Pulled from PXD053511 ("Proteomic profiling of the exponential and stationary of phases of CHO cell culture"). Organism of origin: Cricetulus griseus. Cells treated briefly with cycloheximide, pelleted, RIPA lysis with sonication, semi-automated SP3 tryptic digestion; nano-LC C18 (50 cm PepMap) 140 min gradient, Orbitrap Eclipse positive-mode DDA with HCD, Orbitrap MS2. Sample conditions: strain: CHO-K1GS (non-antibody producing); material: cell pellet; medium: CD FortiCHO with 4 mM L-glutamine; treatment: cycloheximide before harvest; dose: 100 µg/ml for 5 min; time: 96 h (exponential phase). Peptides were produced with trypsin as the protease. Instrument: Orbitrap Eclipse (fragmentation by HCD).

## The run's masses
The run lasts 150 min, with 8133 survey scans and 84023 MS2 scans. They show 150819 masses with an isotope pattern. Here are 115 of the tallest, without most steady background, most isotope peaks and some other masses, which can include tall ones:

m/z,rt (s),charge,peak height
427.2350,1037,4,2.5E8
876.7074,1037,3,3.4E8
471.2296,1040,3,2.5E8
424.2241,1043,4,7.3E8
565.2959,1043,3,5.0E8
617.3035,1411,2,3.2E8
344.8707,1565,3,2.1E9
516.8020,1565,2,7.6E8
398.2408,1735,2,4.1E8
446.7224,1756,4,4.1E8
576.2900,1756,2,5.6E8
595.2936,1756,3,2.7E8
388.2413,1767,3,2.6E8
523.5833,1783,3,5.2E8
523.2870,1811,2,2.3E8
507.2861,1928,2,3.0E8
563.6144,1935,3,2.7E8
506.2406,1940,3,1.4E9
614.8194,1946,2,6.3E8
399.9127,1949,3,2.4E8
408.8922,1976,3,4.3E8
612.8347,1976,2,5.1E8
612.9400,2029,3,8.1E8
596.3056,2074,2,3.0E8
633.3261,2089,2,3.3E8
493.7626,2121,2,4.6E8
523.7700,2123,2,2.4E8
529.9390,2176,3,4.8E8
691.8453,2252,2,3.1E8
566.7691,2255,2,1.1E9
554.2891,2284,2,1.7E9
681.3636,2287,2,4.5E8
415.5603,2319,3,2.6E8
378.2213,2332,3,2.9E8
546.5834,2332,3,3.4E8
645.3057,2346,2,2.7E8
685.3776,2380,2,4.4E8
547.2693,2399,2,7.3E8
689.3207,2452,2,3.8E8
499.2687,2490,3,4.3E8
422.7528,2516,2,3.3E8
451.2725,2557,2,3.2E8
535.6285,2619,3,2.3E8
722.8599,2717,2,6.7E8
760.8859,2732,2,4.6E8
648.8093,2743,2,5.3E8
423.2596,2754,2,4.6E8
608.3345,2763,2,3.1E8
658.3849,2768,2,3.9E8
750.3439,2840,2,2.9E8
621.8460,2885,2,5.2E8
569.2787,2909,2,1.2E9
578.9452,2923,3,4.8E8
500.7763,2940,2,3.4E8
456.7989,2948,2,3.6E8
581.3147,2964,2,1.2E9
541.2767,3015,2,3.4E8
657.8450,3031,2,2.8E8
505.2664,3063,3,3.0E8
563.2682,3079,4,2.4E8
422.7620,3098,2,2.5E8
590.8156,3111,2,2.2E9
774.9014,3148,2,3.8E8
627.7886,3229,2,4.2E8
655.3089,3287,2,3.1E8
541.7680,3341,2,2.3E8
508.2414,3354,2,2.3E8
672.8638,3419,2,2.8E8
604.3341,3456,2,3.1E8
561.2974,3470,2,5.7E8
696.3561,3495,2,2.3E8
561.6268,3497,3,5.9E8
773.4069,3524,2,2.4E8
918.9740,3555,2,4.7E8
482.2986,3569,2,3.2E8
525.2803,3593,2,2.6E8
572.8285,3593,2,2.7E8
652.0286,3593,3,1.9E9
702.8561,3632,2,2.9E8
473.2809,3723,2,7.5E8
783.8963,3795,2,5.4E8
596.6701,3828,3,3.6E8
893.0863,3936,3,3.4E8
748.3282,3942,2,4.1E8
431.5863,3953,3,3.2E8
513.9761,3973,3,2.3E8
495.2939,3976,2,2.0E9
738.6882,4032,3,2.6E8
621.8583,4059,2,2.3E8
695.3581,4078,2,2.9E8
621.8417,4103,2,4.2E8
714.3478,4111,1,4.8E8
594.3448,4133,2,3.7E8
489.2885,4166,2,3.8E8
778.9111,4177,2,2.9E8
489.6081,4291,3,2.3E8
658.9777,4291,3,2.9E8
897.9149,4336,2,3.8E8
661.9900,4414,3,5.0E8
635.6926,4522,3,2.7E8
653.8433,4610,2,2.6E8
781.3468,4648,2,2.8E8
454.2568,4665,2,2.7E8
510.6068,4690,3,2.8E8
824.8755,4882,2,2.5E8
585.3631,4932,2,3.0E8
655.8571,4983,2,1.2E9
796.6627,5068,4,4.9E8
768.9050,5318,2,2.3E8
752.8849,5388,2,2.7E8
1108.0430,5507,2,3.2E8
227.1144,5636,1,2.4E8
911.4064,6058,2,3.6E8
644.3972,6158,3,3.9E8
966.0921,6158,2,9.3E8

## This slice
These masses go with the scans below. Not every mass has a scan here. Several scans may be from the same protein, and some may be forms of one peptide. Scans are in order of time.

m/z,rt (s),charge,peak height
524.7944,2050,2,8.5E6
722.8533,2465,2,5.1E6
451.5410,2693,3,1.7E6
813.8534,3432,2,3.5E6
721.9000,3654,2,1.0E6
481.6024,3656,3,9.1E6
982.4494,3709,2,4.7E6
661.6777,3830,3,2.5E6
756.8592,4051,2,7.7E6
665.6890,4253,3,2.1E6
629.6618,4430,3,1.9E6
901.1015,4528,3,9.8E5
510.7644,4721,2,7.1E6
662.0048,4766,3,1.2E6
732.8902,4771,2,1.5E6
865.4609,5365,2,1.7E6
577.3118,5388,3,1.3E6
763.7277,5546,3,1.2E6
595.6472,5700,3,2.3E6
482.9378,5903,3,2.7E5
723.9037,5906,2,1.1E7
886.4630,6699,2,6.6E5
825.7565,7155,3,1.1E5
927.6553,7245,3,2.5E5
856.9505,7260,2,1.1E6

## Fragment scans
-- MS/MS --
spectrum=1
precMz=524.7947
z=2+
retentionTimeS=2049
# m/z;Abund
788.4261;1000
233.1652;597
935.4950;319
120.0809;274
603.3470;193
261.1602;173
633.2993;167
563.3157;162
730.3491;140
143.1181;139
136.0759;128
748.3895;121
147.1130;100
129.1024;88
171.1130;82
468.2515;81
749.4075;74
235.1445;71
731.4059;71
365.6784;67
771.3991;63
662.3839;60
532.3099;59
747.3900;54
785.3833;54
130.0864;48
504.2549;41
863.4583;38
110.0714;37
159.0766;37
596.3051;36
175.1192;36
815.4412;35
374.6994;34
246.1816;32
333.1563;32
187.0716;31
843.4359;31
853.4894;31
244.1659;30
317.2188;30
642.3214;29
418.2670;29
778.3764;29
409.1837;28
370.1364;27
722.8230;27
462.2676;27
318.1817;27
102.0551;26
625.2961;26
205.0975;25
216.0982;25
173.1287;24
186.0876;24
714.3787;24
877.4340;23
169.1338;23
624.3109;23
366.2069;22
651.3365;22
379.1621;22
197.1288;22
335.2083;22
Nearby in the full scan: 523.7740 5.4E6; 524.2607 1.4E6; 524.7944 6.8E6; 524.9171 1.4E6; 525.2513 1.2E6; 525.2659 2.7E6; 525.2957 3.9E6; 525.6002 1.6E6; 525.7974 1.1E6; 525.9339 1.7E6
First choice: IFGQANTAVK
Match confidence: confident
Source protein: Long-chain-fatty-acid--CoA ligase (I79_020004, G3I8X2)
Matched peaks:
  120.0809 imm F
  129.1024 y1-H2O
  130.0864 y1-NH3
  143.1181 int(AV-CO)
  147.1130 y1
  171.1130 int(AV)
  186.0876 int(GQ)
  205.0975 int(FG)
  216.0982 int(NT)
  233.1652 a2
  246.1816 y2
  261.1602 b2
  317.2188 y3
  318.1817 b3
  333.1563 int(FGQ)
  366.2069 y7++
  418.2670 y4
  468.2515 y9++
  532.3099 y5
  603.3470 y6
  714.3787 y7-NH3
  731.4059 y7
  771.3991 y8-NH3
  788.4261 y8
  935.4950 y9
Probably mixed in: DANSVTSSLR [z=2] - y1 175.1192, b2 187.0716, y4 462.2676, y5 563.3157, y6 662.3839, y8 863.4583

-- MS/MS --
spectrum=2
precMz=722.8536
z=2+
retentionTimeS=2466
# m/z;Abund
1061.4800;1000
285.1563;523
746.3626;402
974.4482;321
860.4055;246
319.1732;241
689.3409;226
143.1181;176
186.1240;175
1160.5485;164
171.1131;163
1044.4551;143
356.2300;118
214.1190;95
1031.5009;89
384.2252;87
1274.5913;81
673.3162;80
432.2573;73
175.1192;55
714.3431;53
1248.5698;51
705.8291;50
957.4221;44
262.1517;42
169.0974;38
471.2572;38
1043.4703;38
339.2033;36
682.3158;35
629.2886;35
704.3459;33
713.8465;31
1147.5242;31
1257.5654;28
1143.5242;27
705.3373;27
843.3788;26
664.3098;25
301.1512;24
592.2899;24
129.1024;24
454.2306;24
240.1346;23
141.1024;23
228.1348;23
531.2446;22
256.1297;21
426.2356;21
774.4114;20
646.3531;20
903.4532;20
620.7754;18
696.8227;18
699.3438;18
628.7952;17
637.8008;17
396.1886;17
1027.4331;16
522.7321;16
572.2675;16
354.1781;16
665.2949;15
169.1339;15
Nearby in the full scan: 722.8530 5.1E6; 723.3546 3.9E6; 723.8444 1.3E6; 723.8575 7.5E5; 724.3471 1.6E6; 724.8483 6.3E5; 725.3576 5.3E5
First choice: GINVSNNGPC[Carbamidomethyl]LGSR
Match confidence: confident
Source protein: Long-chain-fatty-acid--CoA ligase (I79_020004, G3I8X2)
Matched peaks:
  143.1181 a2
  171.1131 b2
  175.1192 y1
  186.1240 int(NV-CO)
  214.1190 int(NV)
  228.1348 int(IN)
  262.1517 y2
  285.1563 b3
  301.1512 int(NVS)
  319.1732 y3
  356.2300 a4
  384.2252 b4
  432.2573 y4
  454.2306 b5-NH3
  471.2572 b5
  522.7321 y10-NH3++
  531.2446 y10++
  572.2675 y11-NH3++
  592.2899 y5
  628.7952 y12-H2O++
  629.2886 y12-NH3++
  637.8008 y12++
  682.3158 b7-NH3
  689.3409 y6
  699.3438 b7
  713.8465 parent-H2O++
  714.3431 parent-NH3++
  746.3626 y7
  843.3788 y8-NH3
  860.4055 y8
  957.4221 y9-NH3
  974.4482 y9
  1043.4703 y10-H2O
  1044.4551 y10-NH3
  1061.4800 y10
  1143.5242 y11-NH3
  1160.5485 y11
  1257.5654 y12-NH3
  1274.5913 y12

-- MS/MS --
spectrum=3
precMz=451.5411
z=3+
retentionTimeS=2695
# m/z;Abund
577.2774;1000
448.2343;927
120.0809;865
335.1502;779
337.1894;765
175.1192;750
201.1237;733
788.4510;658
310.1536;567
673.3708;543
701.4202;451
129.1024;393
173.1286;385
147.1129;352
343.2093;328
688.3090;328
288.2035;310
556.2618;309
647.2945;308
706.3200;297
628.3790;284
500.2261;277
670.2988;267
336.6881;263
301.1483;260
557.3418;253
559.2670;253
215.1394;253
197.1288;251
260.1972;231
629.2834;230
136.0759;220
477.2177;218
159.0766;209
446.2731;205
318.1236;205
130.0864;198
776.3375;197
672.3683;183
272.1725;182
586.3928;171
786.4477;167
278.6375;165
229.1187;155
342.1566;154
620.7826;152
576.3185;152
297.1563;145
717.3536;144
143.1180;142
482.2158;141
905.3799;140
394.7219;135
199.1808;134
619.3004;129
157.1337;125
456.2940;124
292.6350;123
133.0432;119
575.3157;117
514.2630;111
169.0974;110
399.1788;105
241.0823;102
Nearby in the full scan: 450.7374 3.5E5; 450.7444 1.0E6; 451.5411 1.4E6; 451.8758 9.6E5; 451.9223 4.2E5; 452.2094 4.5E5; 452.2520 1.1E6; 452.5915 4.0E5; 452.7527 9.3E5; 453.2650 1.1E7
First choice: GFHGTFEELC[Carbamidomethyl]R
Match confidence: confident
Source protein: Long-chain-fatty-acid--CoA ligase (I79_020004, G3I8X2)
Matched peaks:
  120.0809 imm F
  133.0432 imm C(cam)
  175.1192 y1
  318.1236 y2-NH3
  335.1502 y2
  342.1566 b3
  399.1788 b4
  448.2343 y3
  482.2158 b5-H2O
  500.2261 b5
  559.2670 y4-H2O
  577.2774 y4
  619.3004 a6
  629.2834 b6-H2O
  647.2945 b6
  688.3090 y5-H2O
  706.3200 y5
  776.3375 b7
  905.3799 b8

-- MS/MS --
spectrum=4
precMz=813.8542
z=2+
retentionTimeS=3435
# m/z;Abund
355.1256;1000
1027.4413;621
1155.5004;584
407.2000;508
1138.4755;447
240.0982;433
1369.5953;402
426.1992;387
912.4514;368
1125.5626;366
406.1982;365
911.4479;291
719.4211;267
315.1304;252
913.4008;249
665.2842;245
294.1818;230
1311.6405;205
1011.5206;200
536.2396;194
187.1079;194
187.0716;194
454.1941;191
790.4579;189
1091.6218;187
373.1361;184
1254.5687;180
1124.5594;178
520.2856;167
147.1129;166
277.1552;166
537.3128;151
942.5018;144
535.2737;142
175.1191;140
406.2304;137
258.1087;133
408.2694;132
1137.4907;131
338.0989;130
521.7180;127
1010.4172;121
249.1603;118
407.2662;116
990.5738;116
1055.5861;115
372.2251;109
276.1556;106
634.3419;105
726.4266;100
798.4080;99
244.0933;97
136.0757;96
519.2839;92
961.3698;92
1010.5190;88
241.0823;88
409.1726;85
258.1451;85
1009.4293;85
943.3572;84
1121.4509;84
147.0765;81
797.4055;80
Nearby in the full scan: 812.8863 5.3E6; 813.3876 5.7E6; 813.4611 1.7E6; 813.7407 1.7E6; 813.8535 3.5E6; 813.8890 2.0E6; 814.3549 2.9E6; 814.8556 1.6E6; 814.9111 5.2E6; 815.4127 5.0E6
First choice: EQDVQNTFEEMEK
Match confidence: confident
Source protein: 3-oxoacyl-[acyl-carrier-protein] reductase (Cbr4, G3H3B9)
Matched peaks:
  147.1129 y1
  240.0982 b2-H2O
  241.0823 b2-NH3
  244.0933 int(QD)
  258.1087 b2
  258.1451 y2-H2O
  276.1556 y2
  355.1256 b3-H2O
  373.1361 b3
  407.2000 y3
  454.1941 b4-H2O
  536.2396 y4
  665.2842 y5
  913.4008 y7
  1009.4293 y8-H2O
  1010.4172 y8-NH3
  1027.4413 y8
  1137.4907 y9-H2O
  1138.4755 y9-NH3
  1155.5004 y9
  1254.5687 y10
  1369.5953 y11
Probably mixed in: ADQWNVNYVETSAK [z=2] - b2 187.0716, b3 315.1304, y4 406.2304, y5 535.2737, y6 634.3419, y7 797.4055, y8 911.4479, y9 1010.5190, y10 1124.5594

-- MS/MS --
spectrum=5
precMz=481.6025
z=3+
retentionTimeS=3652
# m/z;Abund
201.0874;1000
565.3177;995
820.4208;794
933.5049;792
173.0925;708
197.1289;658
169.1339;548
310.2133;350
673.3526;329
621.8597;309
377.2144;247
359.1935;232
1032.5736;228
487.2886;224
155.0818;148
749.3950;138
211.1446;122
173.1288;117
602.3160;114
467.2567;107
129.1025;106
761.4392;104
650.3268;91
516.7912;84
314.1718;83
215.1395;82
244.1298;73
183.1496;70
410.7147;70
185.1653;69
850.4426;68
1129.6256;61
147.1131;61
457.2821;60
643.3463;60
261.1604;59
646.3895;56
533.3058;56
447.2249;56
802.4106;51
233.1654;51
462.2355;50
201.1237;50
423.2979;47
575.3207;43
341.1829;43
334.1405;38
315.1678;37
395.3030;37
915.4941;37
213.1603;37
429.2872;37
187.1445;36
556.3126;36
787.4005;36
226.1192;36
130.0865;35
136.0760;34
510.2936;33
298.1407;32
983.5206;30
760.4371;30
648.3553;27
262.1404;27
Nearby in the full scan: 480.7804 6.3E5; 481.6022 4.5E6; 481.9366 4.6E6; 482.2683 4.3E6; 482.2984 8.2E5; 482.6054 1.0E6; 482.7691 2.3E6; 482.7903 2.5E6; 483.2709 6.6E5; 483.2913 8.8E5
First choice: AELPVIFADKPDK
Match confidence: confident
Source protein: Long-chain-fatty-acid--CoA ligase (I79_020004, G3I8X2)
Matched peaks:
  129.1025 y1-H2O
  130.0865 y1-NH3
  147.1131 y1
  169.1339 int(PV-CO)
  173.0925 a2
  183.1496 int(LP-CO)
  185.1653 int(VI-CO)
  197.1289 int(PV)
  201.0874 b2
  211.1446 int(LP)
  213.1603 int(VI)
  233.1654 int(IF-CO)
  244.1298 y2-H2O
  261.1604 int(IF)
  262.1404 y2
  310.2133 int(LPV)
  314.1718 b3
  315.1678 int(ADK)
  334.1405 int(FAD)
  341.1829 y3-H2O
  359.1935 y3
  377.2144 y10+++
  410.7147 y7++
  423.2979 int(LPVI)
  447.2249 int(IFAD)
  457.2821 int(PVIF)
  462.2355 int(FADK)
  467.2567 y8++
  487.2886 y4
  510.2936 b5
  516.7912 y9++
  556.3126 y10-H2O++
  565.3177 y10++
  602.3160 y5
  621.8597 y11++
  643.3463 int(PVIFAD)
  673.3526 y6
  802.4106 y7-H2O
  820.4208 y7
  915.4941 y8-H2O
  933.5049 y8
  1032.5736 y9
  1129.6256 y10

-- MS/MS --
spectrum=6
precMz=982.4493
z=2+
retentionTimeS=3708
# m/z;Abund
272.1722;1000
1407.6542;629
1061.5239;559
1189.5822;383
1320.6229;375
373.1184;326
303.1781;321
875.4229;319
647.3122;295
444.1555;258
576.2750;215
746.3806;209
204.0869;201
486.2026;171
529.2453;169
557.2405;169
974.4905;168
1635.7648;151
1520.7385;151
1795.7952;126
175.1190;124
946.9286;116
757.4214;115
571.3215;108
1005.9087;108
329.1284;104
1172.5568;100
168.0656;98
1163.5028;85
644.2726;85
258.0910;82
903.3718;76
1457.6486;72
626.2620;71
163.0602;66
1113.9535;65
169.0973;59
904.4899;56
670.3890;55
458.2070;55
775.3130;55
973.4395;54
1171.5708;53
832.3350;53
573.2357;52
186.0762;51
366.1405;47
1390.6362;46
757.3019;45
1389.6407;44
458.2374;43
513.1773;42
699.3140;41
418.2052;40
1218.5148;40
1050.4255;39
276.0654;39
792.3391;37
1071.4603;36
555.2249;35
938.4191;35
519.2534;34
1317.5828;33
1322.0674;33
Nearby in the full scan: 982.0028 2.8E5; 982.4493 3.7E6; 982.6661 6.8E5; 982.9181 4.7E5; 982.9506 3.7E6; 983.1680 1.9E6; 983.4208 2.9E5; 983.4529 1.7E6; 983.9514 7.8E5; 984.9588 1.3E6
First choice: APC[Carbamidomethyl]DLSMQSVEVAGTDGAR
Match confidence: confident
Source protein: Long-chain-fatty-acid--CoA ligase (I79_020004, G3I8X2)
Matched peaks:
  169.0973 b2
  175.1190 y1
  258.0910 int(PC[Carbamidomethyl])
  276.0654 int(C[Carbamidomethyl]D)
  303.1781 y3
  329.1284 b3
  373.1184 int(PC[Carbamidomethyl]D)
  418.2052 y4
  444.1555 b4
  486.2026 int(PC[Carbamidomethyl]DL)
  519.2534 y5
  529.2453 a5
  557.2405 b5
  573.2357 int(PC[Carbamidomethyl]DLS)
  576.2750 y6
  626.2620 b6-H2O
  644.2726 b6
  647.3122 y7
  746.3806 y8
  757.3019 b7-H2O
  775.3130 b7
  875.4229 y9
  903.3718 b8
  938.4191 y18-NH3++
  946.9286 y18++
  973.4395 parent-H2O++
  974.4905 y10
  1061.5239 y11
  1071.4603 b10-H2O
  1171.5708 y12-H2O
  1172.5568 y12-NH3
  1189.5822 y12
  1218.5148 b11
  1317.5828 b12
  1320.6229 y13
  1389.6407 y14-H2O
  1390.6362 y14-NH3
  1407.6542 y14
  1520.7385 y15
  1635.7648 y16
  1795.7952 y17

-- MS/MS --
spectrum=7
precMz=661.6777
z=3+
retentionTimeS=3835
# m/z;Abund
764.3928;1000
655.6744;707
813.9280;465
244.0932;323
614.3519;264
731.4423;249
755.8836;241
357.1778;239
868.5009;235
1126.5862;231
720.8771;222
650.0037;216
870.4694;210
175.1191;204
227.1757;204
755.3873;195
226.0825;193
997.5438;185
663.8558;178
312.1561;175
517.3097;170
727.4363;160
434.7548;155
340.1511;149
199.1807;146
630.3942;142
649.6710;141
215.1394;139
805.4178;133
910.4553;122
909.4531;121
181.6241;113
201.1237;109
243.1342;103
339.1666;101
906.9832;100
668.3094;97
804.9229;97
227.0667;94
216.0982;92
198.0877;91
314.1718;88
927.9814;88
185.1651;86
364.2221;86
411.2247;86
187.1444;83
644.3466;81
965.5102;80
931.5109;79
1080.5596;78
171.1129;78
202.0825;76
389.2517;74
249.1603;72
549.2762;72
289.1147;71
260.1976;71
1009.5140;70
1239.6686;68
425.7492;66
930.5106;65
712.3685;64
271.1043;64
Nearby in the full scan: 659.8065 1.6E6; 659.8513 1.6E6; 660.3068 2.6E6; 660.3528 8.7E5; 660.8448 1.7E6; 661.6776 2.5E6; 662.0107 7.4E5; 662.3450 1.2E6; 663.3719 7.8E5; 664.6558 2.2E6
First choice: QDIVSNSLEEHTIQTLR
Match confidence: confident
Source protein: Histone-lysine N-methyltransferase SETD2 (Setd2, A0A9J7FX75)
Matched peaks:
  175.1191 y1
  187.1444 int(TI-CO)
  201.1237 int(SL)
  202.0825 int(SN)
  215.1394 int(TI)
  216.0982 a2
  226.0825 b2-H2O
  227.0667 b2-NH3
  243.1342 int(LE)
  244.0932 b2
  271.1043 int(SNS-H2O)
  289.1147 int(SNS)
  339.1666 b3-H2O
  340.1511 b3-NH3
  357.1778 b3
  389.2517 y3
  425.7492 y7-H2O++
  434.7548 y7++
  517.3097 y4
  630.3942 y5
  655.6744 parent-H2O+++
  663.8558 y11++
  668.3094 b12-H2O++
  712.3685 y12-NH3++
  720.8771 y12++
  731.4423 y6
  755.3873 y13-H2O++
  755.8836 y13-NH3++
  764.3928 y13++
  804.9229 y14-H2O++
  805.4178 y14-NH3++
  813.9280 y14++
  868.5009 y7
  870.4694 y15++
  927.9814 y16++
  997.5438 y8
  1126.5862 y9
  1239.6686 y10

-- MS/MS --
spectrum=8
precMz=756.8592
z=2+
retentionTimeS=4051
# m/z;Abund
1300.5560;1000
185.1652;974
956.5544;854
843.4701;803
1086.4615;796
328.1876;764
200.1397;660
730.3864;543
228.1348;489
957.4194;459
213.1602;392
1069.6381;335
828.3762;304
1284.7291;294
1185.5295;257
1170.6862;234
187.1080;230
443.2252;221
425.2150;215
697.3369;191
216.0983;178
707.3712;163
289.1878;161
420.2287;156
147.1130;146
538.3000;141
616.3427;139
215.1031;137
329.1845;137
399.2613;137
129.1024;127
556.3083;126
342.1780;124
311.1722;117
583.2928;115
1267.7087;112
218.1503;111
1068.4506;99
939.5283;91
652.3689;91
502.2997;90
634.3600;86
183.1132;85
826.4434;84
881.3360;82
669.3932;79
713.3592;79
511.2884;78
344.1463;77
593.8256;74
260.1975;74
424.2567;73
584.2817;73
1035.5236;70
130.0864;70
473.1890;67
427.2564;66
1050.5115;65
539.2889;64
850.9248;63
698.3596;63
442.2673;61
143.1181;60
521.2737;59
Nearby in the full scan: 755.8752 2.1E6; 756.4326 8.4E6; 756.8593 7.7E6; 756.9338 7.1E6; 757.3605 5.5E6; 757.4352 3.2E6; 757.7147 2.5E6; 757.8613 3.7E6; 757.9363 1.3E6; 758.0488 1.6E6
First choice: LVDVEEMNYMAAK
Match confidence: confident
Source protein: Long-chain-fatty-acid--CoA ligase (I79_020004, G3I8X2)
Matched peaks:
  129.1024 y1-H2O
  130.0864 y1-NH3
  147.1130 y1
  185.1652 a2
  187.1080 int(VD-CO)
  200.1397 y2-H2O
  213.1602 b2
  215.1031 int(VD)
  218.1503 y2
  289.1878 y3
  328.1876 b3
  344.1463 int(DVE)
  399.2613 a4
  420.2287 y4
  427.2564 b4
  473.1890 int(DVEE)
  583.2928 y5
  697.3369 y6
  828.3762 y7
  957.4194 y8
  1068.4506 y9-H2O
  1086.4615 y9
  1185.5295 y10
  1300.5560 y11
Probably mixed in: NLNTLLLNNNQIK [z=2] - b2 228.1348, y2 260.1975, b3 342.1780, b4 443.2252, y4 502.2997, b5 556.3083, y5 616.3427, b6 669.3932, y6 730.3864, y7 843.4701, y8 956.5544, y9 1069.6381, y10 1170.6862, y11 1284.7291

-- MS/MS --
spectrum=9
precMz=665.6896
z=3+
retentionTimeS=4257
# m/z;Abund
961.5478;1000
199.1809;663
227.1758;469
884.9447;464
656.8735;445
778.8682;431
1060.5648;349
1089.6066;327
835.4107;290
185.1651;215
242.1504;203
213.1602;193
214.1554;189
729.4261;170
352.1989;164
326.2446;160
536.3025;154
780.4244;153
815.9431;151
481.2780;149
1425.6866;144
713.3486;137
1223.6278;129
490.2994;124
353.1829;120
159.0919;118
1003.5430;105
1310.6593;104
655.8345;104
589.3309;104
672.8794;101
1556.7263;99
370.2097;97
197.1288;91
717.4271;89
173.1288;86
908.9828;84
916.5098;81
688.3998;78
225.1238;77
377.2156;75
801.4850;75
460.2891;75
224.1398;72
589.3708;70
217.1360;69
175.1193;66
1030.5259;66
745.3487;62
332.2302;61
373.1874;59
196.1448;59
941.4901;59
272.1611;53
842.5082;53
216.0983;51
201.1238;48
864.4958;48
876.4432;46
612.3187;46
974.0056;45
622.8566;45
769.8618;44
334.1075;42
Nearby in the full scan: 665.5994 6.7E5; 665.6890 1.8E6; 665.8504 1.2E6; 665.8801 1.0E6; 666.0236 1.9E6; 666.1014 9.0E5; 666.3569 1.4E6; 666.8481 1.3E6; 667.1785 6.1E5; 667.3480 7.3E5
First choice: IIVIMDSYGSDLVEQGKK
Match confidence: confident
Source protein: Long-chain-fatty-acid--CoA ligase (I79_020004, G3I8X2)
Matched peaks:
  185.1651 int(IV-CO)
  199.1809 a2
  213.1602 int(IV)
  227.1758 b2
  326.2446 b3
  332.2302 y3
  334.1075 int(MDS)
  460.2891 y4
  589.3309 y5
  612.3187 y11++
  655.8345 y12++
  688.3998 y6
  713.3486 y13++
  769.8618 y14-H2O++
  778.8682 y14++
  801.4850 y7
  835.4107 y15++
  884.9447 y16++
  916.5098 y8
  941.4901 y17++
  1003.5430 y9
  1060.5648 y10
  1223.6278 y11
  1310.6593 y12
  1425.6866 y13
  1556.7263 y14

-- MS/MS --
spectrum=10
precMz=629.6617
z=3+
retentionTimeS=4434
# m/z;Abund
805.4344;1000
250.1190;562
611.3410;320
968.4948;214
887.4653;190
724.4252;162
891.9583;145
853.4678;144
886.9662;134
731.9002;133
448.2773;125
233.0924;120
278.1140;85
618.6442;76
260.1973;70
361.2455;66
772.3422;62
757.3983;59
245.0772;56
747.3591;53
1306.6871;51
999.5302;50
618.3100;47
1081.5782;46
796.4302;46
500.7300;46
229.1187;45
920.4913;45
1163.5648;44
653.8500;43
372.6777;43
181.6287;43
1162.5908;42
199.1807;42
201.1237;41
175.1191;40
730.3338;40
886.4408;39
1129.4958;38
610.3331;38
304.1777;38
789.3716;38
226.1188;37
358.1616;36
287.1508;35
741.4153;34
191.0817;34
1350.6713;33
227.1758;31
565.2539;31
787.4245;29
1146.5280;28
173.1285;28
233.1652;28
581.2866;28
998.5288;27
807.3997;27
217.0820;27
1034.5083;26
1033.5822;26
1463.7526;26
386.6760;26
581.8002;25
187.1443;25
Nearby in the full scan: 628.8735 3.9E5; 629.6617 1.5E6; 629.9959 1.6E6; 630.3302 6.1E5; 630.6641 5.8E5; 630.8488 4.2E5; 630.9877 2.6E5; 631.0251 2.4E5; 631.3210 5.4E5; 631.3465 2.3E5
First choice: NYFRPQIDELYSTIK
Match confidence: confident
Source protein: Long-chain-fatty-acid--CoA ligase (I79_020004, G3I8X2)
Matched peaks:
  201.1237 int(ID-CO)
  217.0820 int(DE-CO)
  226.1188 int(PQ)
  229.1187 int(ID)
  245.0772 int(DE)
  250.1190 a2
  260.1973 y2
  278.1140 b2
  304.1777 int(FR)
  358.1616 int(IDE)
  361.2455 y3
  448.2773 y4
  581.2866 b4
  611.3410 y5
  653.8500 y11++
  724.4252 y6
  731.9002 y12++
  789.3716 b6-NH3
  796.4302 y13-H2O++
  805.4344 y13++
  853.4678 y7
  886.9662 y14++
  887.4653 y14++ iso1
  968.4948 y8
  1034.5083 b8
  1081.5782 y9
  1146.5280 b9-NH3
  1306.6871 y11

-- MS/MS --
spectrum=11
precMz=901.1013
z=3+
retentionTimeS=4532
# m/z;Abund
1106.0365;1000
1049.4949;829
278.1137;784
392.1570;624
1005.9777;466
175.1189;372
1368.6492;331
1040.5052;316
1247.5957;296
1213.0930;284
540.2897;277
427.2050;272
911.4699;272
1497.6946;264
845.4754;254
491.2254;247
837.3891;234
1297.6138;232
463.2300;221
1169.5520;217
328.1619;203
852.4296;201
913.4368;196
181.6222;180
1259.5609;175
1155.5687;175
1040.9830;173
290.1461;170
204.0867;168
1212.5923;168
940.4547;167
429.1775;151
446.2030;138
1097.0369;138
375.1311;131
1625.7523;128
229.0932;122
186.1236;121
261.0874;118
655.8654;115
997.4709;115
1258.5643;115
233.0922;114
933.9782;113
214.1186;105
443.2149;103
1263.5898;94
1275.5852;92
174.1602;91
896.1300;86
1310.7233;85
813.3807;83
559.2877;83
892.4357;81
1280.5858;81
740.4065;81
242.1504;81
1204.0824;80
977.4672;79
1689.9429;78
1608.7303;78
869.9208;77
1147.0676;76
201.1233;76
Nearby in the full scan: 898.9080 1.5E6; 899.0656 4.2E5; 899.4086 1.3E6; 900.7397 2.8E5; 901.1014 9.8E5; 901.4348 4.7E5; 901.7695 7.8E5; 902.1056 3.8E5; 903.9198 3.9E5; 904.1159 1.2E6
First choice: YNNVLSGQSLQEAQEEGNSILHDR
Match confidence: confident
Source protein: Histone-lysine N-methyltransferase SETD2 (Setd2, A0A9J7FX75)
Matched peaks:
  175.1189 y1
  186.1236 int(NV-CO)
  201.1233 int(LS)
  214.1186 int(NV)
  229.0932 int(NN)
  242.1504 int(LQ)
  261.0874 b2-NH3
  278.1137 b2
  290.1461 y2
  328.1619 int(NNV)
  375.1311 b3-NH3
  392.1570 b3
  427.2050 y3
  463.2300 a4
  491.2254 b4
  540.2897 y4
  740.4065 y6
  813.3807 y14++
  869.9208 y15++
  911.4699 y8
  913.4368 y16++
  977.4672 y17++
  997.4709 y18-NH3++
  1005.9777 y18++
  1040.5052 y9
  1040.9830 y19-NH3++
  1049.4949 y19++
  1097.0369 y20-H2O++
  1106.0365 y20++
  1147.0676 y21-NH3++
  1155.5687 y21++
  1169.5520 y10
  1204.0824 y22-NH3++
  1212.5923 y22++
  1213.0930 y22++ iso1
  1280.5858 y11-NH3
  1297.6138 y11
  1368.6492 y12
  1497.6946 y13
  1608.7303 y14-NH3
  1625.7523 y14

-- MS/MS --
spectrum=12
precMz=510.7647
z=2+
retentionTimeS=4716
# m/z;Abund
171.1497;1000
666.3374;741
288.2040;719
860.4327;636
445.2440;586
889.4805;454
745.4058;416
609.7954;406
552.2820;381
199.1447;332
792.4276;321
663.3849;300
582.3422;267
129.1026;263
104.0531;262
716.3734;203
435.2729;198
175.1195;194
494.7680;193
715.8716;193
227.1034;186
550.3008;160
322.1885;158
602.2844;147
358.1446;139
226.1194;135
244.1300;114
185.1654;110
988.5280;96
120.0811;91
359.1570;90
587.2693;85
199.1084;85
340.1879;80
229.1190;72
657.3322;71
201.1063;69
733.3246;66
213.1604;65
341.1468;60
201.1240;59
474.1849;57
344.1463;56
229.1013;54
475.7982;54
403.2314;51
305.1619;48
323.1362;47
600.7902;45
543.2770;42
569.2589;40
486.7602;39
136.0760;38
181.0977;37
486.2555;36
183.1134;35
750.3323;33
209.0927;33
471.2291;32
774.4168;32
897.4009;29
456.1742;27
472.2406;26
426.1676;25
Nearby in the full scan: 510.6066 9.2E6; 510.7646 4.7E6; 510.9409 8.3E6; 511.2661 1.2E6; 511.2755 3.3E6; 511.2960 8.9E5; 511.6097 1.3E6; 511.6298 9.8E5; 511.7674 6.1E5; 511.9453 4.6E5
First choice: MPELFDIR
Match confidence: confident
Source protein: Long-chain-fatty-acid--CoA ligase (I79_020004, G3I8X2)
Matched peaks:
  104.0531 imm M
  120.0811 imm F
  175.1195 y1
  201.1063 a2
  229.1013 b2
  288.2040 y2
  340.1879 int(PEL)
  358.1446 b3
  403.2314 y3
  445.2440 y7++
  471.2291 b4
  550.3008 y4
  602.2844 int(PELFD)
  663.3849 y5
  733.3246 b6
  774.4168 y6-H2O
  792.4276 y6
  889.4805 y7
Probably mixed in: VVLDDKDYFLFR [z=3] - b2 199.1447, y2 322.1885, y3 435.2729, y4 582.3422, y5 745.4058, y6 860.4327, y7 988.5280

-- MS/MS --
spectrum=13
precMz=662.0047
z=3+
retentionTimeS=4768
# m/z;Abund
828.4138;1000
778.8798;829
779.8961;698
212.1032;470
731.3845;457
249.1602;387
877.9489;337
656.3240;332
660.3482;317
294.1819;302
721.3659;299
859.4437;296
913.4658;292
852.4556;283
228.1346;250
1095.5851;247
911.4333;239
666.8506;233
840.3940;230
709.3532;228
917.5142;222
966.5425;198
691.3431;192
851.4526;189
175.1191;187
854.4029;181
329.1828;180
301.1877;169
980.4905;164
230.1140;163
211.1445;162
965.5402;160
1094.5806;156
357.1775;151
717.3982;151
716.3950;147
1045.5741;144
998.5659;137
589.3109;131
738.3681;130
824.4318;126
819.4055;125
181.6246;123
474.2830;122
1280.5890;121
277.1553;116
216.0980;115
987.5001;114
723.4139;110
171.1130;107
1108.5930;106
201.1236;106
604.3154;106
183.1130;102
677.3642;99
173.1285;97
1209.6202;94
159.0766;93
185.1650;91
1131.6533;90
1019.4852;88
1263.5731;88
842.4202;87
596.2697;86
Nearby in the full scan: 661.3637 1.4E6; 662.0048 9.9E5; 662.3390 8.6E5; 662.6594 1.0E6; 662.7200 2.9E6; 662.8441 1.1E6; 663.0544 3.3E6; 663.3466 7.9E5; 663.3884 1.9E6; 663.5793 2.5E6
First choice: GTAVVN[Deamidated]GEFKELSLEDFK
Match confidence: confident
Source protein: Thioredoxin-dependent peroxide reductase, mitochondrial (Prdx3, G3H7R4)
Matched peaks:
  159.0766 b2
  171.1130 int(AV)
  173.1285 int(LS-CO)
  183.1130 int(LS-H2O)
  201.1236 int(LS)
  212.1032 b3-H2O
  230.1140 b3
  277.1553 y2-NH3
  294.1819 y2
  301.1877 a4
  329.1828 b4
  656.3240 parent-NH3+++
  721.3659 y12++
  738.3681 y6
  778.8798 y13++
  819.4055 y14-H2O++
  828.4138 y14++
  851.4526 y7
  877.9489 y15++
  913.4658 y16++
  980.4905 y8
  1108.5930 y9

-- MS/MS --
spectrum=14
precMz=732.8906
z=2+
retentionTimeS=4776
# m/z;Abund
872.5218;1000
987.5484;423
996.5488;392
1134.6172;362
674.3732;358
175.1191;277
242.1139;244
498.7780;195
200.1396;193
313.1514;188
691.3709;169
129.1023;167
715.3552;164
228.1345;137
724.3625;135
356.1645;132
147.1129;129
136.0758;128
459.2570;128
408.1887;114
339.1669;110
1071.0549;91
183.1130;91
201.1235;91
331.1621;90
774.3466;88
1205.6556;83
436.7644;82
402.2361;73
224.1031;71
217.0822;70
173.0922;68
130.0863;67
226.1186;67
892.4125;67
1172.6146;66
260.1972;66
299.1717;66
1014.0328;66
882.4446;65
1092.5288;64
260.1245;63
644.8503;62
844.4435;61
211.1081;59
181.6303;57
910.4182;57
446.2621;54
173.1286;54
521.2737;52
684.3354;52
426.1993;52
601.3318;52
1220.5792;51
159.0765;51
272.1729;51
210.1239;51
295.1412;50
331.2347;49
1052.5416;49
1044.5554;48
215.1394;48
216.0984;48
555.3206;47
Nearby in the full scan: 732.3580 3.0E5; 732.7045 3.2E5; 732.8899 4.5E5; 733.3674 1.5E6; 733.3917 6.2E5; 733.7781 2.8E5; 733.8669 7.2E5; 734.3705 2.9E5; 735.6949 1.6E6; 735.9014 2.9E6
First choice: ASTAFDPSTVLLSR
Match confidence: fairly confident
Source protein: Lysosomal Pro-X carboxypeptidase (LOC100752448, A0A8C2LLI9)
Matched peaks:
  159.0765 b2
  175.1191 y1
  242.1139 b3-H2O
  260.1245 b3
  313.1514 b4-H2O
  331.1621 b4
  436.7644 y8++
  644.8503 y12-H2O++
  872.5218 y8
  987.5484 y9
  1134.6172 y10
  1205.6556 y11

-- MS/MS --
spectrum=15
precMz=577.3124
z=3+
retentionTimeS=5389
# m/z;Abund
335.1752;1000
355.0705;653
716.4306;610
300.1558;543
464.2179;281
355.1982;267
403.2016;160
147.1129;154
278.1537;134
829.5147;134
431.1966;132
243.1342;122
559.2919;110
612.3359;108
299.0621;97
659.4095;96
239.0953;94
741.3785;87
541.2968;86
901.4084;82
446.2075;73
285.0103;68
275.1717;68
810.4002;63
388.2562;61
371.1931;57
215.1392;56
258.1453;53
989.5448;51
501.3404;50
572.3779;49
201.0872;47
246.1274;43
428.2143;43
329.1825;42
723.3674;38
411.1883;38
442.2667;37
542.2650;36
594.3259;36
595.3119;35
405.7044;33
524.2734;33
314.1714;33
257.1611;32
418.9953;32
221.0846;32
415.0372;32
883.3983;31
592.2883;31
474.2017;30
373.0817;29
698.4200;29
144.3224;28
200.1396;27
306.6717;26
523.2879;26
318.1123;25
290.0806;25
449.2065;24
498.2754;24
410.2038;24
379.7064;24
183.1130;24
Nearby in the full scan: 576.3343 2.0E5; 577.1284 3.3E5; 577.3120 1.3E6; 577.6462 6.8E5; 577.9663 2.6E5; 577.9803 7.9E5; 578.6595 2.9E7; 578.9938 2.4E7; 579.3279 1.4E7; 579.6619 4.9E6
First choice: QVAELAEC[Carbamidomethyl]IGSALIQK
Match confidence: confident
Source protein: Long-chain-fatty-acid--CoA ligase (I79_020004, G3I8X2)
Matched peaks:
  147.1129 y1
  200.1396 a2
  257.1611 y2-H2O
  258.1453 y2-NH3
  275.1717 y2
  300.1558 int(VAE)
  314.1714 int(AEL)
  329.1825 int(IGSA)
  388.2562 y3
  410.2038 b4-H2O
  411.1883 b4-NH3
  428.2143 b4
  474.2017 int(LAEC[Carbamidomethyl])
  501.3404 y4
  523.2879 b5-H2O
  524.2734 b5-NH3
  541.2968 b5
  572.3779 y5
  594.3259 b6-H2O
  595.3119 y11++
  612.3359 b6
  659.4095 y6
  698.4200 y7-H2O
  716.4306 y7
  723.3674 b7-H2O
  741.3785 b7
  829.5147 y8
  883.3983 b8-H2O
  901.4084 b8
  989.5448 y9

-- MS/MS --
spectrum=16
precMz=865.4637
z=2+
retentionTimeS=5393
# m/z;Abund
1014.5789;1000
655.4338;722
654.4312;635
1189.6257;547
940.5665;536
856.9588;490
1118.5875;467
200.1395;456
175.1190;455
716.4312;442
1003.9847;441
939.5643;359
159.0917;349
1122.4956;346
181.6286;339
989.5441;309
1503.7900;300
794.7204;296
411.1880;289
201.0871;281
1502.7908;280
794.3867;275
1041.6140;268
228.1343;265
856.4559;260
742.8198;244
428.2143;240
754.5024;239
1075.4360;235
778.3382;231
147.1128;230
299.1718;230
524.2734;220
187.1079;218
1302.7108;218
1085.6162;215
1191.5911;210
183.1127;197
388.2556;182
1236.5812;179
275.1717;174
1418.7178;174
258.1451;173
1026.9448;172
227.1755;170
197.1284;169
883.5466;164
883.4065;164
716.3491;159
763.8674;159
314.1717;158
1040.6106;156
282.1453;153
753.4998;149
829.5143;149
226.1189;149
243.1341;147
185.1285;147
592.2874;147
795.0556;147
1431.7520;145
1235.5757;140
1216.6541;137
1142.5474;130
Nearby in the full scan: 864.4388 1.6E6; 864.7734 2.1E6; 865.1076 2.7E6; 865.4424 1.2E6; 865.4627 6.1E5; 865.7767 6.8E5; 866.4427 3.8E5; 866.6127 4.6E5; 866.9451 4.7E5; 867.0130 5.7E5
The same neutral mass as scan 15, in a different charge state and at about the same time. The peaks in common include scan 15's b4, y1, y2, y3, y7, y8 and y9.
First choice: QVAELAEC[Carbamidomethyl]IGSALIQK
Match confidence: confident
Source protein: Long-chain-fatty-acid--CoA ligase (I79_020004, G3I8X2)
Matched peaks:
  147.1128 y1
  200.1395 a2
  228.1343 b2
  258.1451 y2-NH3
  275.1717 y2
  282.1453 b3-NH3
  299.1718 b3
  314.1717 int(AEL)
  388.2556 y3
  411.1880 b4-NH3
  428.2143 b4
  524.2734 b5-NH3
  716.4312 y7
  829.5143 y8
  856.4559 parent-H2O++
  856.9588 parent-H2O++ iso1
  883.4065 b8-H2O
  989.5441 y9
  1118.5875 y10
  1189.6257 y11
  1302.7108 y12
  1431.7520 y13
  1502.7908 y14
  1503.7900 y14 iso1
Probably mixed in: TFSHELSDFGLESTTGEVPVVAIR [z=3] - y1 175.1190, y6 654.4312, y7 753.4998, y9 939.5643, y10 1040.6106

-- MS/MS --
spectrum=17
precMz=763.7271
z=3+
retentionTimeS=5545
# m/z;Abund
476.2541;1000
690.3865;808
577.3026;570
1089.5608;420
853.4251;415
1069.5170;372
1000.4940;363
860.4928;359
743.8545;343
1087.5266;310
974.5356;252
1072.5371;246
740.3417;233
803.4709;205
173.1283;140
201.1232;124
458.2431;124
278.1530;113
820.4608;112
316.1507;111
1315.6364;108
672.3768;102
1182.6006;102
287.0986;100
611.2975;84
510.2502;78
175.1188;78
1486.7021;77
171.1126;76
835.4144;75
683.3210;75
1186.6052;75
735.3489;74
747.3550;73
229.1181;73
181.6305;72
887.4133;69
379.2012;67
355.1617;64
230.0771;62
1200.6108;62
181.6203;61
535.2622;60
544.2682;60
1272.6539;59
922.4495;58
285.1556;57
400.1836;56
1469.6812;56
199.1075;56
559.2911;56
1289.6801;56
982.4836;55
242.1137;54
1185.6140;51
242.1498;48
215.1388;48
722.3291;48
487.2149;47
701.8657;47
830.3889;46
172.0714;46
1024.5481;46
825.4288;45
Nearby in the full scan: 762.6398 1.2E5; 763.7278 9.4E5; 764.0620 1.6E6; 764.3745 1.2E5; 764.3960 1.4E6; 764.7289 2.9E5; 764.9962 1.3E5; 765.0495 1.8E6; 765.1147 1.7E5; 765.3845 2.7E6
First choice: GIAMHTELFSIDNGLLTPTMK
Match confidence: confident
Source protein: Long-chain-fatty-acid--CoA ligase (I79_020004, G3I8X2)
Matched peaks:
  171.1126 b2
  172.0714 int(NG)
  173.1283 int(SI-CO)
  199.1075 int(TP)
  201.1232 int(SI)
  215.1388 int(LT)
  229.1181 int(ID)
  230.0771 int(DN)
  242.1498 b3
  278.1530 y2
  285.1556 int(NGL)
  287.0986 int(DNG)
  316.1507 int(SID)
  379.2012 y3
  400.1836 int(IDNG)
  458.2431 y4-H2O
  476.2541 y4
  510.2502 b5
  535.2622 b10-H2O++
  544.2682 b10++
  559.2911 y5-H2O
  577.3026 y5
  611.2975 b6
  672.3768 y6-H2O
  690.3865 y6
  722.3291 b7-H2O
  740.3417 b7
  743.8545 b14++
  803.4709 y7
  825.4288 a8
  835.4144 b8-H2O
  853.4251 b8
  860.4928 y8
  974.5356 y9
  982.4836 b9-H2O
  1000.4940 b9
  1069.5170 b10-H2O
  1072.5371 y10-NH3
  1087.5266 b10
  1089.5608 y10
  1182.6006 b11-H2O
  1185.6140 y11-NH3
  1200.6108 b11
  1272.6539 y12-NH3
  1289.6801 y12
  1315.6364 b12
  1469.6812 b14-NH3
  1486.7021 b14

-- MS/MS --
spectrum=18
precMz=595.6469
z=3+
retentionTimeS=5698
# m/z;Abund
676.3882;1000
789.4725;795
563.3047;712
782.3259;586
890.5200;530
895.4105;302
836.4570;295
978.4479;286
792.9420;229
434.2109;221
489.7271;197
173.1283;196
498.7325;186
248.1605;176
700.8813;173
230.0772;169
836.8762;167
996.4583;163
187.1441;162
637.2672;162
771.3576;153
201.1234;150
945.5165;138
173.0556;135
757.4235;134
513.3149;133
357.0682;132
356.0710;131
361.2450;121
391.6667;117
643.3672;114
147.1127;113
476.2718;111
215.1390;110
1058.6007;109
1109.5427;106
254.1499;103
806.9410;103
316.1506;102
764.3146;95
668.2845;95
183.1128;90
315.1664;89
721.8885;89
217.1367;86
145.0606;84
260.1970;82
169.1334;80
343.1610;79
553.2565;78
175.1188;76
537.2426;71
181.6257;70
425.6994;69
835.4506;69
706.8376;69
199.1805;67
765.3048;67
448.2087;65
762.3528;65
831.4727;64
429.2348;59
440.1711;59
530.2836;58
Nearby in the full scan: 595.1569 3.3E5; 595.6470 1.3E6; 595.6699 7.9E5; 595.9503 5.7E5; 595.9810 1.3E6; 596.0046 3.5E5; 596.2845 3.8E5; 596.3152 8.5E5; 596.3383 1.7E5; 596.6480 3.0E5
First choice: N[Deamidated]GGLGHMNITLLSDLTK
Match confidence: confident
Source protein: Thioredoxin-dependent peroxide reductase, mitochondrial (Prdx3, G3H7R4)
Matched peaks:
  145.0606 a2
  147.1127 y1
  173.0556 b2
  173.1283 int(LS-CO)
  183.1128 int(LS-H2O)
  187.1441 int(IT-CO)
  201.1234 int(LS)
  215.1390 int(IT)
  230.0772 b3
  248.1605 y2
  315.1664 a4
  316.1506 int(LSD)
  343.1610 b4
  361.2450 y3
  391.6667 b8++
  429.2348 int(LLSD)
  440.1711 int(GHMN)
  448.2087 b9++
  476.2718 y4
  489.7271 b10-H2O++
  498.7325 b10++
  537.2426 b6
  563.3047 y5
  668.2845 b7
  676.3882 y6
  721.8885 y13++
  764.3146 b8-H2O
  765.3048 b8-NH3
  782.3259 b8
  789.4725 y7
  806.9410 y15++
  835.4506 y16++
  890.5200 y8
  895.4105 b9
  978.4479 b10-H2O
  996.4583 b10
  1109.5427 b11

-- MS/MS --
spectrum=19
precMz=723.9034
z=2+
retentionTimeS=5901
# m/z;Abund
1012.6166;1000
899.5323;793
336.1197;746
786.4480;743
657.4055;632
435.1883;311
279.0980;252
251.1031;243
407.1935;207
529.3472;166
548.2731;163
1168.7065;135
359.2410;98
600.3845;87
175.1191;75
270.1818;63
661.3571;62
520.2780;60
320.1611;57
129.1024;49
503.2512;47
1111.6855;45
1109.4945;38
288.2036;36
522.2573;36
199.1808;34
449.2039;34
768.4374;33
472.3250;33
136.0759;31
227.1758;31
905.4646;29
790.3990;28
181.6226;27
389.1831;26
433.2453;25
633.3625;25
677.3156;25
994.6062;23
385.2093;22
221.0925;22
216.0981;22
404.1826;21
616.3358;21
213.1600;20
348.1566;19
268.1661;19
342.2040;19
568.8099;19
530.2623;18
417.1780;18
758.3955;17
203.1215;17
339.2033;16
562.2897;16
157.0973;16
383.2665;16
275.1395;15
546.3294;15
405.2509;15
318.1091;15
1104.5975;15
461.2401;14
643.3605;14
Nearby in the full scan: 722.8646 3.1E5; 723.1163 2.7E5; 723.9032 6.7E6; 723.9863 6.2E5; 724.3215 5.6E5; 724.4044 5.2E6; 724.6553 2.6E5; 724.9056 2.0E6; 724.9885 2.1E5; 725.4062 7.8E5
First choice: DYGVLLEGAGIALR
Match confidence: confident
Source protein: Thioredoxin-dependent peroxide reductase, mitochondrial (Prdx3, G3H7R4)
Matched peaks:
  129.1024 int(GV-CO)
  136.0759 imm Y
  157.0973 int(GV)
  175.1191 y1
  199.1808 int(LL-CO)
  213.1600 int(VL)
  221.0925 int(YG)
  227.1758 int(LL)
  251.1031 a2
  270.1818 int(GVL)
  279.0980 b2
  288.2036 y2
  318.1091 b3-H2O
  320.1611 int(YGV)
  336.1197 b3
  359.2410 y3
  383.2665 int(GVLL)
  407.1935 a4
  417.1780 b4-H2O
  433.2453 int(YGVL)
  435.1883 b4
  472.3250 y4
  520.2780 a5
  529.3472 y5
  530.2623 b5-H2O
  548.2731 b5
  600.3845 y6
  633.3625 a6
  657.4055 y7
  661.3571 b6
  768.4374 y8-H2O
  786.4480 y8
  790.3990 b7
  899.5323 y9
  994.6062 y10-H2O
  1012.6166 y10
  1111.6855 y11
  1168.7065 y12

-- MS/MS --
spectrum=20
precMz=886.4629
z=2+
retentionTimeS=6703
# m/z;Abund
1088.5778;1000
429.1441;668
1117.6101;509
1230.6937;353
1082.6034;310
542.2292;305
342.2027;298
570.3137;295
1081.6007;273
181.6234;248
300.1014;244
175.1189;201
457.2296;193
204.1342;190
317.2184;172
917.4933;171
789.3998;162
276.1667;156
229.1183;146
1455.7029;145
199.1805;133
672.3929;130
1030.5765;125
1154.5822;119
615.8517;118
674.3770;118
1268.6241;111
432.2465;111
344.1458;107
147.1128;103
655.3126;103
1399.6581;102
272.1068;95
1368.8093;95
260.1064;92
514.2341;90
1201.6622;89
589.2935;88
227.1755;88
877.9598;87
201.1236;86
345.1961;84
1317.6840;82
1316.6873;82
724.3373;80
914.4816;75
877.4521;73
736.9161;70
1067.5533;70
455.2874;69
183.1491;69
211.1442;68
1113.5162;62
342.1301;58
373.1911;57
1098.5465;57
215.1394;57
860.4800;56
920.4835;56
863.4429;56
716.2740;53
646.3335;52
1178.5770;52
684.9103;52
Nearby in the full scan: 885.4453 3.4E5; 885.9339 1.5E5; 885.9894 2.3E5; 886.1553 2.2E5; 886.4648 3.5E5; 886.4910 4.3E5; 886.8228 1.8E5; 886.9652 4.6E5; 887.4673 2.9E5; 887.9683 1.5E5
First choice: C[Pyro-carbamidomethyl]GVEIISLKDLEDLGK
Match confidence: leaning
Source protein: Long-chain-fatty-acid--CoA ligase (I79_020004, G3I8X2), if the peptide is right
Matched peaks:
  147.1128 y1
  199.1805 int(II-CO)
  201.1236 int(IS)
  204.1342 y2
  227.1755 int(II)
  229.1183 int(VE)
  272.1068 a3
  300.1014 b3
  317.2184 y3
  342.2027 int(VEI)
  429.1441 b4
  432.2465 y4
  455.2874 int(VEII)
  514.2341 a5
  542.2292 b5
  615.8517 y11++
  655.3126 b6
  672.3929 y12++
  674.3770 y6
  724.3373 b7-H2O
  736.9161 y13++
  789.3998 y7
  877.4521 parent-H2O++
  877.9598 parent-H2O++ iso1
  917.4933 y8
  1030.5765 y9
  1098.5465 b10
  1117.6101 y10
  1230.6937 y11
  1455.7029 b13

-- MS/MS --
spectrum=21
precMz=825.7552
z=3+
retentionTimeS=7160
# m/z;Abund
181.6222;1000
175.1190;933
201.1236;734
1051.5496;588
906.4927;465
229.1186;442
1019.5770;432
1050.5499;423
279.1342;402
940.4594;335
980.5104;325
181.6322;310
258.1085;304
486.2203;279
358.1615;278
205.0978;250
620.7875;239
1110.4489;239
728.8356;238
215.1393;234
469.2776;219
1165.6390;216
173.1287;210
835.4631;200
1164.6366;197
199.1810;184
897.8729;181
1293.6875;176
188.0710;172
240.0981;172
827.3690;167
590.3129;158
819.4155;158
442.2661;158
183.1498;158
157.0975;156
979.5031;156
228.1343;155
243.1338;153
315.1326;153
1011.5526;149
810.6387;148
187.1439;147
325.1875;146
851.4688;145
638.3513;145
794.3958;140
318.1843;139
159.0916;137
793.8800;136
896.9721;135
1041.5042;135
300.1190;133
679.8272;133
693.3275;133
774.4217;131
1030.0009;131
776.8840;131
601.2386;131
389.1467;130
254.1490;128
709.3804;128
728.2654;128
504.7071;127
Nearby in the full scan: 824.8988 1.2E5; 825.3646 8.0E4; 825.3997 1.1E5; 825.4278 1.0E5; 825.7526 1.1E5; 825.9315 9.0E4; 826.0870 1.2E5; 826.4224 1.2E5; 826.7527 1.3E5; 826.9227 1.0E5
First choice: DAQHLDFLTSEQALADFAELIK
Match confidence: fairly confident
Source protein: Lysosomal Pro-X carboxypeptidase (LOC100752448, A0A8C2LLI9)
Matched peaks:
  187.1439 y3++
  315.1326 b3
  620.7875 b11-NH3++
  693.3275 b12++
  728.8356 b13++
  827.3690 b7
  835.4631 y7
  906.4927 y8
  940.4594 b8
  1019.5770 y9
  1041.5042 b9
Probably mixed in: DIEQIAEFLEQSVK [z=2] - b2 229.1186, b3 358.1615, b4 486.2203, y5 590.3129, y9 1050.5499

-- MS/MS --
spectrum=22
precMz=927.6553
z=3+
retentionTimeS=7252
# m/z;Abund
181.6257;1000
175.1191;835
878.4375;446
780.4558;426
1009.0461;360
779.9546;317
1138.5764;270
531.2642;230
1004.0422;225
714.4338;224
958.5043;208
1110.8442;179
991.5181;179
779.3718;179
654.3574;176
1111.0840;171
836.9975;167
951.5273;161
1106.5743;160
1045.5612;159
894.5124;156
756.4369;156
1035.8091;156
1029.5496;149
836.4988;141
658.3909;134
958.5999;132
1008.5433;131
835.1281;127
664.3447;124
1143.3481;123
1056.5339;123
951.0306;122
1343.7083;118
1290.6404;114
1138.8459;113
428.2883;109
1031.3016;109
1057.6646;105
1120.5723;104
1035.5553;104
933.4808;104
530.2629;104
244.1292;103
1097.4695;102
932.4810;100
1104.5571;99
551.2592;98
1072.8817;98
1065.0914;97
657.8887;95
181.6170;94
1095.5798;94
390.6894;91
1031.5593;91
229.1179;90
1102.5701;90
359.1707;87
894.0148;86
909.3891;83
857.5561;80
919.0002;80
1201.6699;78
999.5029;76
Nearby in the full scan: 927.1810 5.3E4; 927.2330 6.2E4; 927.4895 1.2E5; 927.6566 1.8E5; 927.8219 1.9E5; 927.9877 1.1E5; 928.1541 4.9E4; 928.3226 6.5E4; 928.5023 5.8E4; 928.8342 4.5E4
First choice: not identified

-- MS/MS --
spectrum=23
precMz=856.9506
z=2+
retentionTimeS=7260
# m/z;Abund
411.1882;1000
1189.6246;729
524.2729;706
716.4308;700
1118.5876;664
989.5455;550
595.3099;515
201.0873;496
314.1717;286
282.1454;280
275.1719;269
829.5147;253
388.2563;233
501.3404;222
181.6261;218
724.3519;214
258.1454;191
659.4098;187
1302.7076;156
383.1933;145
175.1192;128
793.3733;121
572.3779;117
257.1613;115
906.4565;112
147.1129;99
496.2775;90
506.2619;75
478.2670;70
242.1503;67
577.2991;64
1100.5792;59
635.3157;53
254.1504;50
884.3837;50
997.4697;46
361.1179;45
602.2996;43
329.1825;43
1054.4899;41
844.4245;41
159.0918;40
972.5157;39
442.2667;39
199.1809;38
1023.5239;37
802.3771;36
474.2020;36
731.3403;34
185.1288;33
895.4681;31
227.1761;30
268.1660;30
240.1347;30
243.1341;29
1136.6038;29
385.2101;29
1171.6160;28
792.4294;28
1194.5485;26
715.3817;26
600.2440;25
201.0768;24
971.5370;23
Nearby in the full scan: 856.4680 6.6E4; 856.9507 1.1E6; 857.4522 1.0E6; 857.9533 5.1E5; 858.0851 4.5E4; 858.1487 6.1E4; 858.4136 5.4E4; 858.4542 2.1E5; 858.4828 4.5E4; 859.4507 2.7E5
Against scan 16, this peptide measures about 17.03 Da lighter. Shared peaks include that scan's y2, y3, y7, y8, y9, y10, y11 and y12. Shifted by that mass: that scan's b3 to 282.1454, b4 to 411.1882.
First choice: [Gln->pyro-Glu]-QVAELAEC[Carbamidomethyl]IGSALIQK
Match confidence: confident
Source protein: Long-chain-fatty-acid--CoA ligase (I79_020004, G3I8X2)
Matched peaks:
  147.1129 y1
  185.1288 int(LA)
  199.1809 int(LI-CO)
  201.0873 int(AE)
  227.1761 int(LI)
  242.1503 int(IQ)
  243.1341 int(EL)
  254.1504 a3
  257.1613 y2-H2O
  258.1454 y2-NH3
  275.1719 y2
  282.1454 b3
  314.1717 int(AEL)
  329.1825 int(IGSA)
  361.1179 int(AEC[Carbamidomethyl])
  383.1933 a4
  385.2101 int(AELA)
  388.2563 y3
  411.1882 b4
  474.2020 int(LAEC[Carbamidomethyl])
  496.2775 a5
  501.3404 y4
  506.2619 b5-H2O
  524.2729 b5
  572.3779 y5
  577.2991 b6-H2O
  595.3099 b6
  659.4098 y6
  716.4308 y7
  724.3519 b7
  792.4294 y15-H2O++
  829.5147 y8
  884.3837 b8
  971.5370 y9-H2O
  972.5157 y9-NH3
  989.5455 y9
  997.4697 b9
  1054.4899 b10
  1100.5792 y10-H2O
  1118.5876 y10
  1171.6160 y11-H2O
  1189.6246 y11
  1194.5485 b12-H2O
  1302.7076 y12

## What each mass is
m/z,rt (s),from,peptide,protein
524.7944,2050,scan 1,IFGQANTAVK,Long-chain-fatty-acid--CoA ligase (G3I8X2)
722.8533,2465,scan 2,GINVSNNGPC[Carbamidomethyl]LGSR,Long-chain-fatty-acid--CoA ligase (G3I8X2)
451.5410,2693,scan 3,GFHGTFEELC[Carbamidomethyl]R,Long-chain-fatty-acid--CoA ligase (G3I8X2)
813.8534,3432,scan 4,EQDVQNTFEEMEK,Cbr4
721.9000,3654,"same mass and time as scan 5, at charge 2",AELPVIFADKPDK,Long-chain-fatty-acid--CoA ligase (G3I8X2)
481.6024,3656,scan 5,AELPVIFADKPDK,Long-chain-fatty-acid--CoA ligase (G3I8X2)
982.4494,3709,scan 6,APC[Carbamidomethyl]DLSMQSVEVAGTDGAR,Long-chain-fatty-acid--CoA ligase (G3I8X2)
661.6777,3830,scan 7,QDIVSNSLEEHTIQTLR,Setd2
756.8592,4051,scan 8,LVDVEEMNYMAAK,Long-chain-fatty-acid--CoA ligase (G3I8X2)
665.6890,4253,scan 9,IIVIMDSYGSDLVEQGKK,Long-chain-fatty-acid--CoA ligase (G3I8X2)
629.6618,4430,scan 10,NYFRPQIDELYSTIK,Long-chain-fatty-acid--CoA ligase (G3I8X2)
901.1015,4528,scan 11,YNNVLSGQSLQEAQEEGNSILHDR,Setd2
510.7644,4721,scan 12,MPELFDIR,Long-chain-fatty-acid--CoA ligase (G3I8X2)
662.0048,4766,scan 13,GTAVVN[Deamidated]GEFKELSLEDFK,Prdx3
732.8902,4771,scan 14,ASTAFDPSTVLLSR,Lysosomal Pro-X carboxypeptidase (A0A8C2LLI9)
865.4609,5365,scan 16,QVAELAEC[Carbamidomethyl]IGSALIQK,Long-chain-fatty-acid--CoA ligase (G3I8X2)
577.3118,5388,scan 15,QVAELAEC[Carbamidomethyl]IGSALIQK,Long-chain-fatty-acid--CoA ligase (G3I8X2)
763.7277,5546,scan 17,GIAMHTELFSIDNGLLTPTMK,Long-chain-fatty-acid--CoA ligase (G3I8X2)
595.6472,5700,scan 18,N[Deamidated]GGLGHMNITLLSDLTK,Prdx3
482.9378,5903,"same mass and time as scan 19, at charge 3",DYGVLLEGAGIALR,Prdx3
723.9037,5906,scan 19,DYGVLLEGAGIALR,Prdx3
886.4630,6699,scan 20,C[Pyro-carbamidomethyl]GVEIISLKDLEDLGK (uncertain),"Long-chain-fatty-acid--CoA ligase (G3I8X2), if the peptide is right"
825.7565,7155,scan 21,DAQHLDFLTSEQALADFAELIK,Lysosomal Pro-X carboxypeptidase (A0A8C2LLI9)
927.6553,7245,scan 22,unassigned,-
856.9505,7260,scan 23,[Gln->pyro-Glu]-QVAELAEC[Carbamidomethyl]IGSALIQK,Long-chain-fatty-acid--CoA ligase (G3I8X2)

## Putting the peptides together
- Scans 1, 2, 3, 5, 6, 8, 9, 10, 12, 15, 16, 17 and 23: 11 peptides of Long-chain-fatty-acid--CoA ligase (I79_020004, G3I8X2). These scans cover residues 12-19, 53-71, 99-112, 125-140, 193-205, 223-240, 403-412, 517-529, 642-652, 681-701 and 709-723 of its 724 residues. Scan 20 may belong here too.
- Scans 7 and 11: 2 peptides of Histone-lysine N-methyltransferase SETD2 (Setd2, A0A9J7FX75). These scans cover residues 256-272 and 929-952 of its 2537 residues.
- Scans 13, 18 and 19: 3 peptides of Thioredoxin-dependent peroxide reductase, mitochondrial (Prdx3, G3H7R4). These scans cover residues 75-92, 151-167 and 172-185 of its 257 residues.
- Scans 14 and 21: 2 peptides of Lysosomal Pro-X carboxypeptidase (LOC100752448, A0A8C2LLI9). These scans cover residues 152-173 and 475-488 of its 508 residues.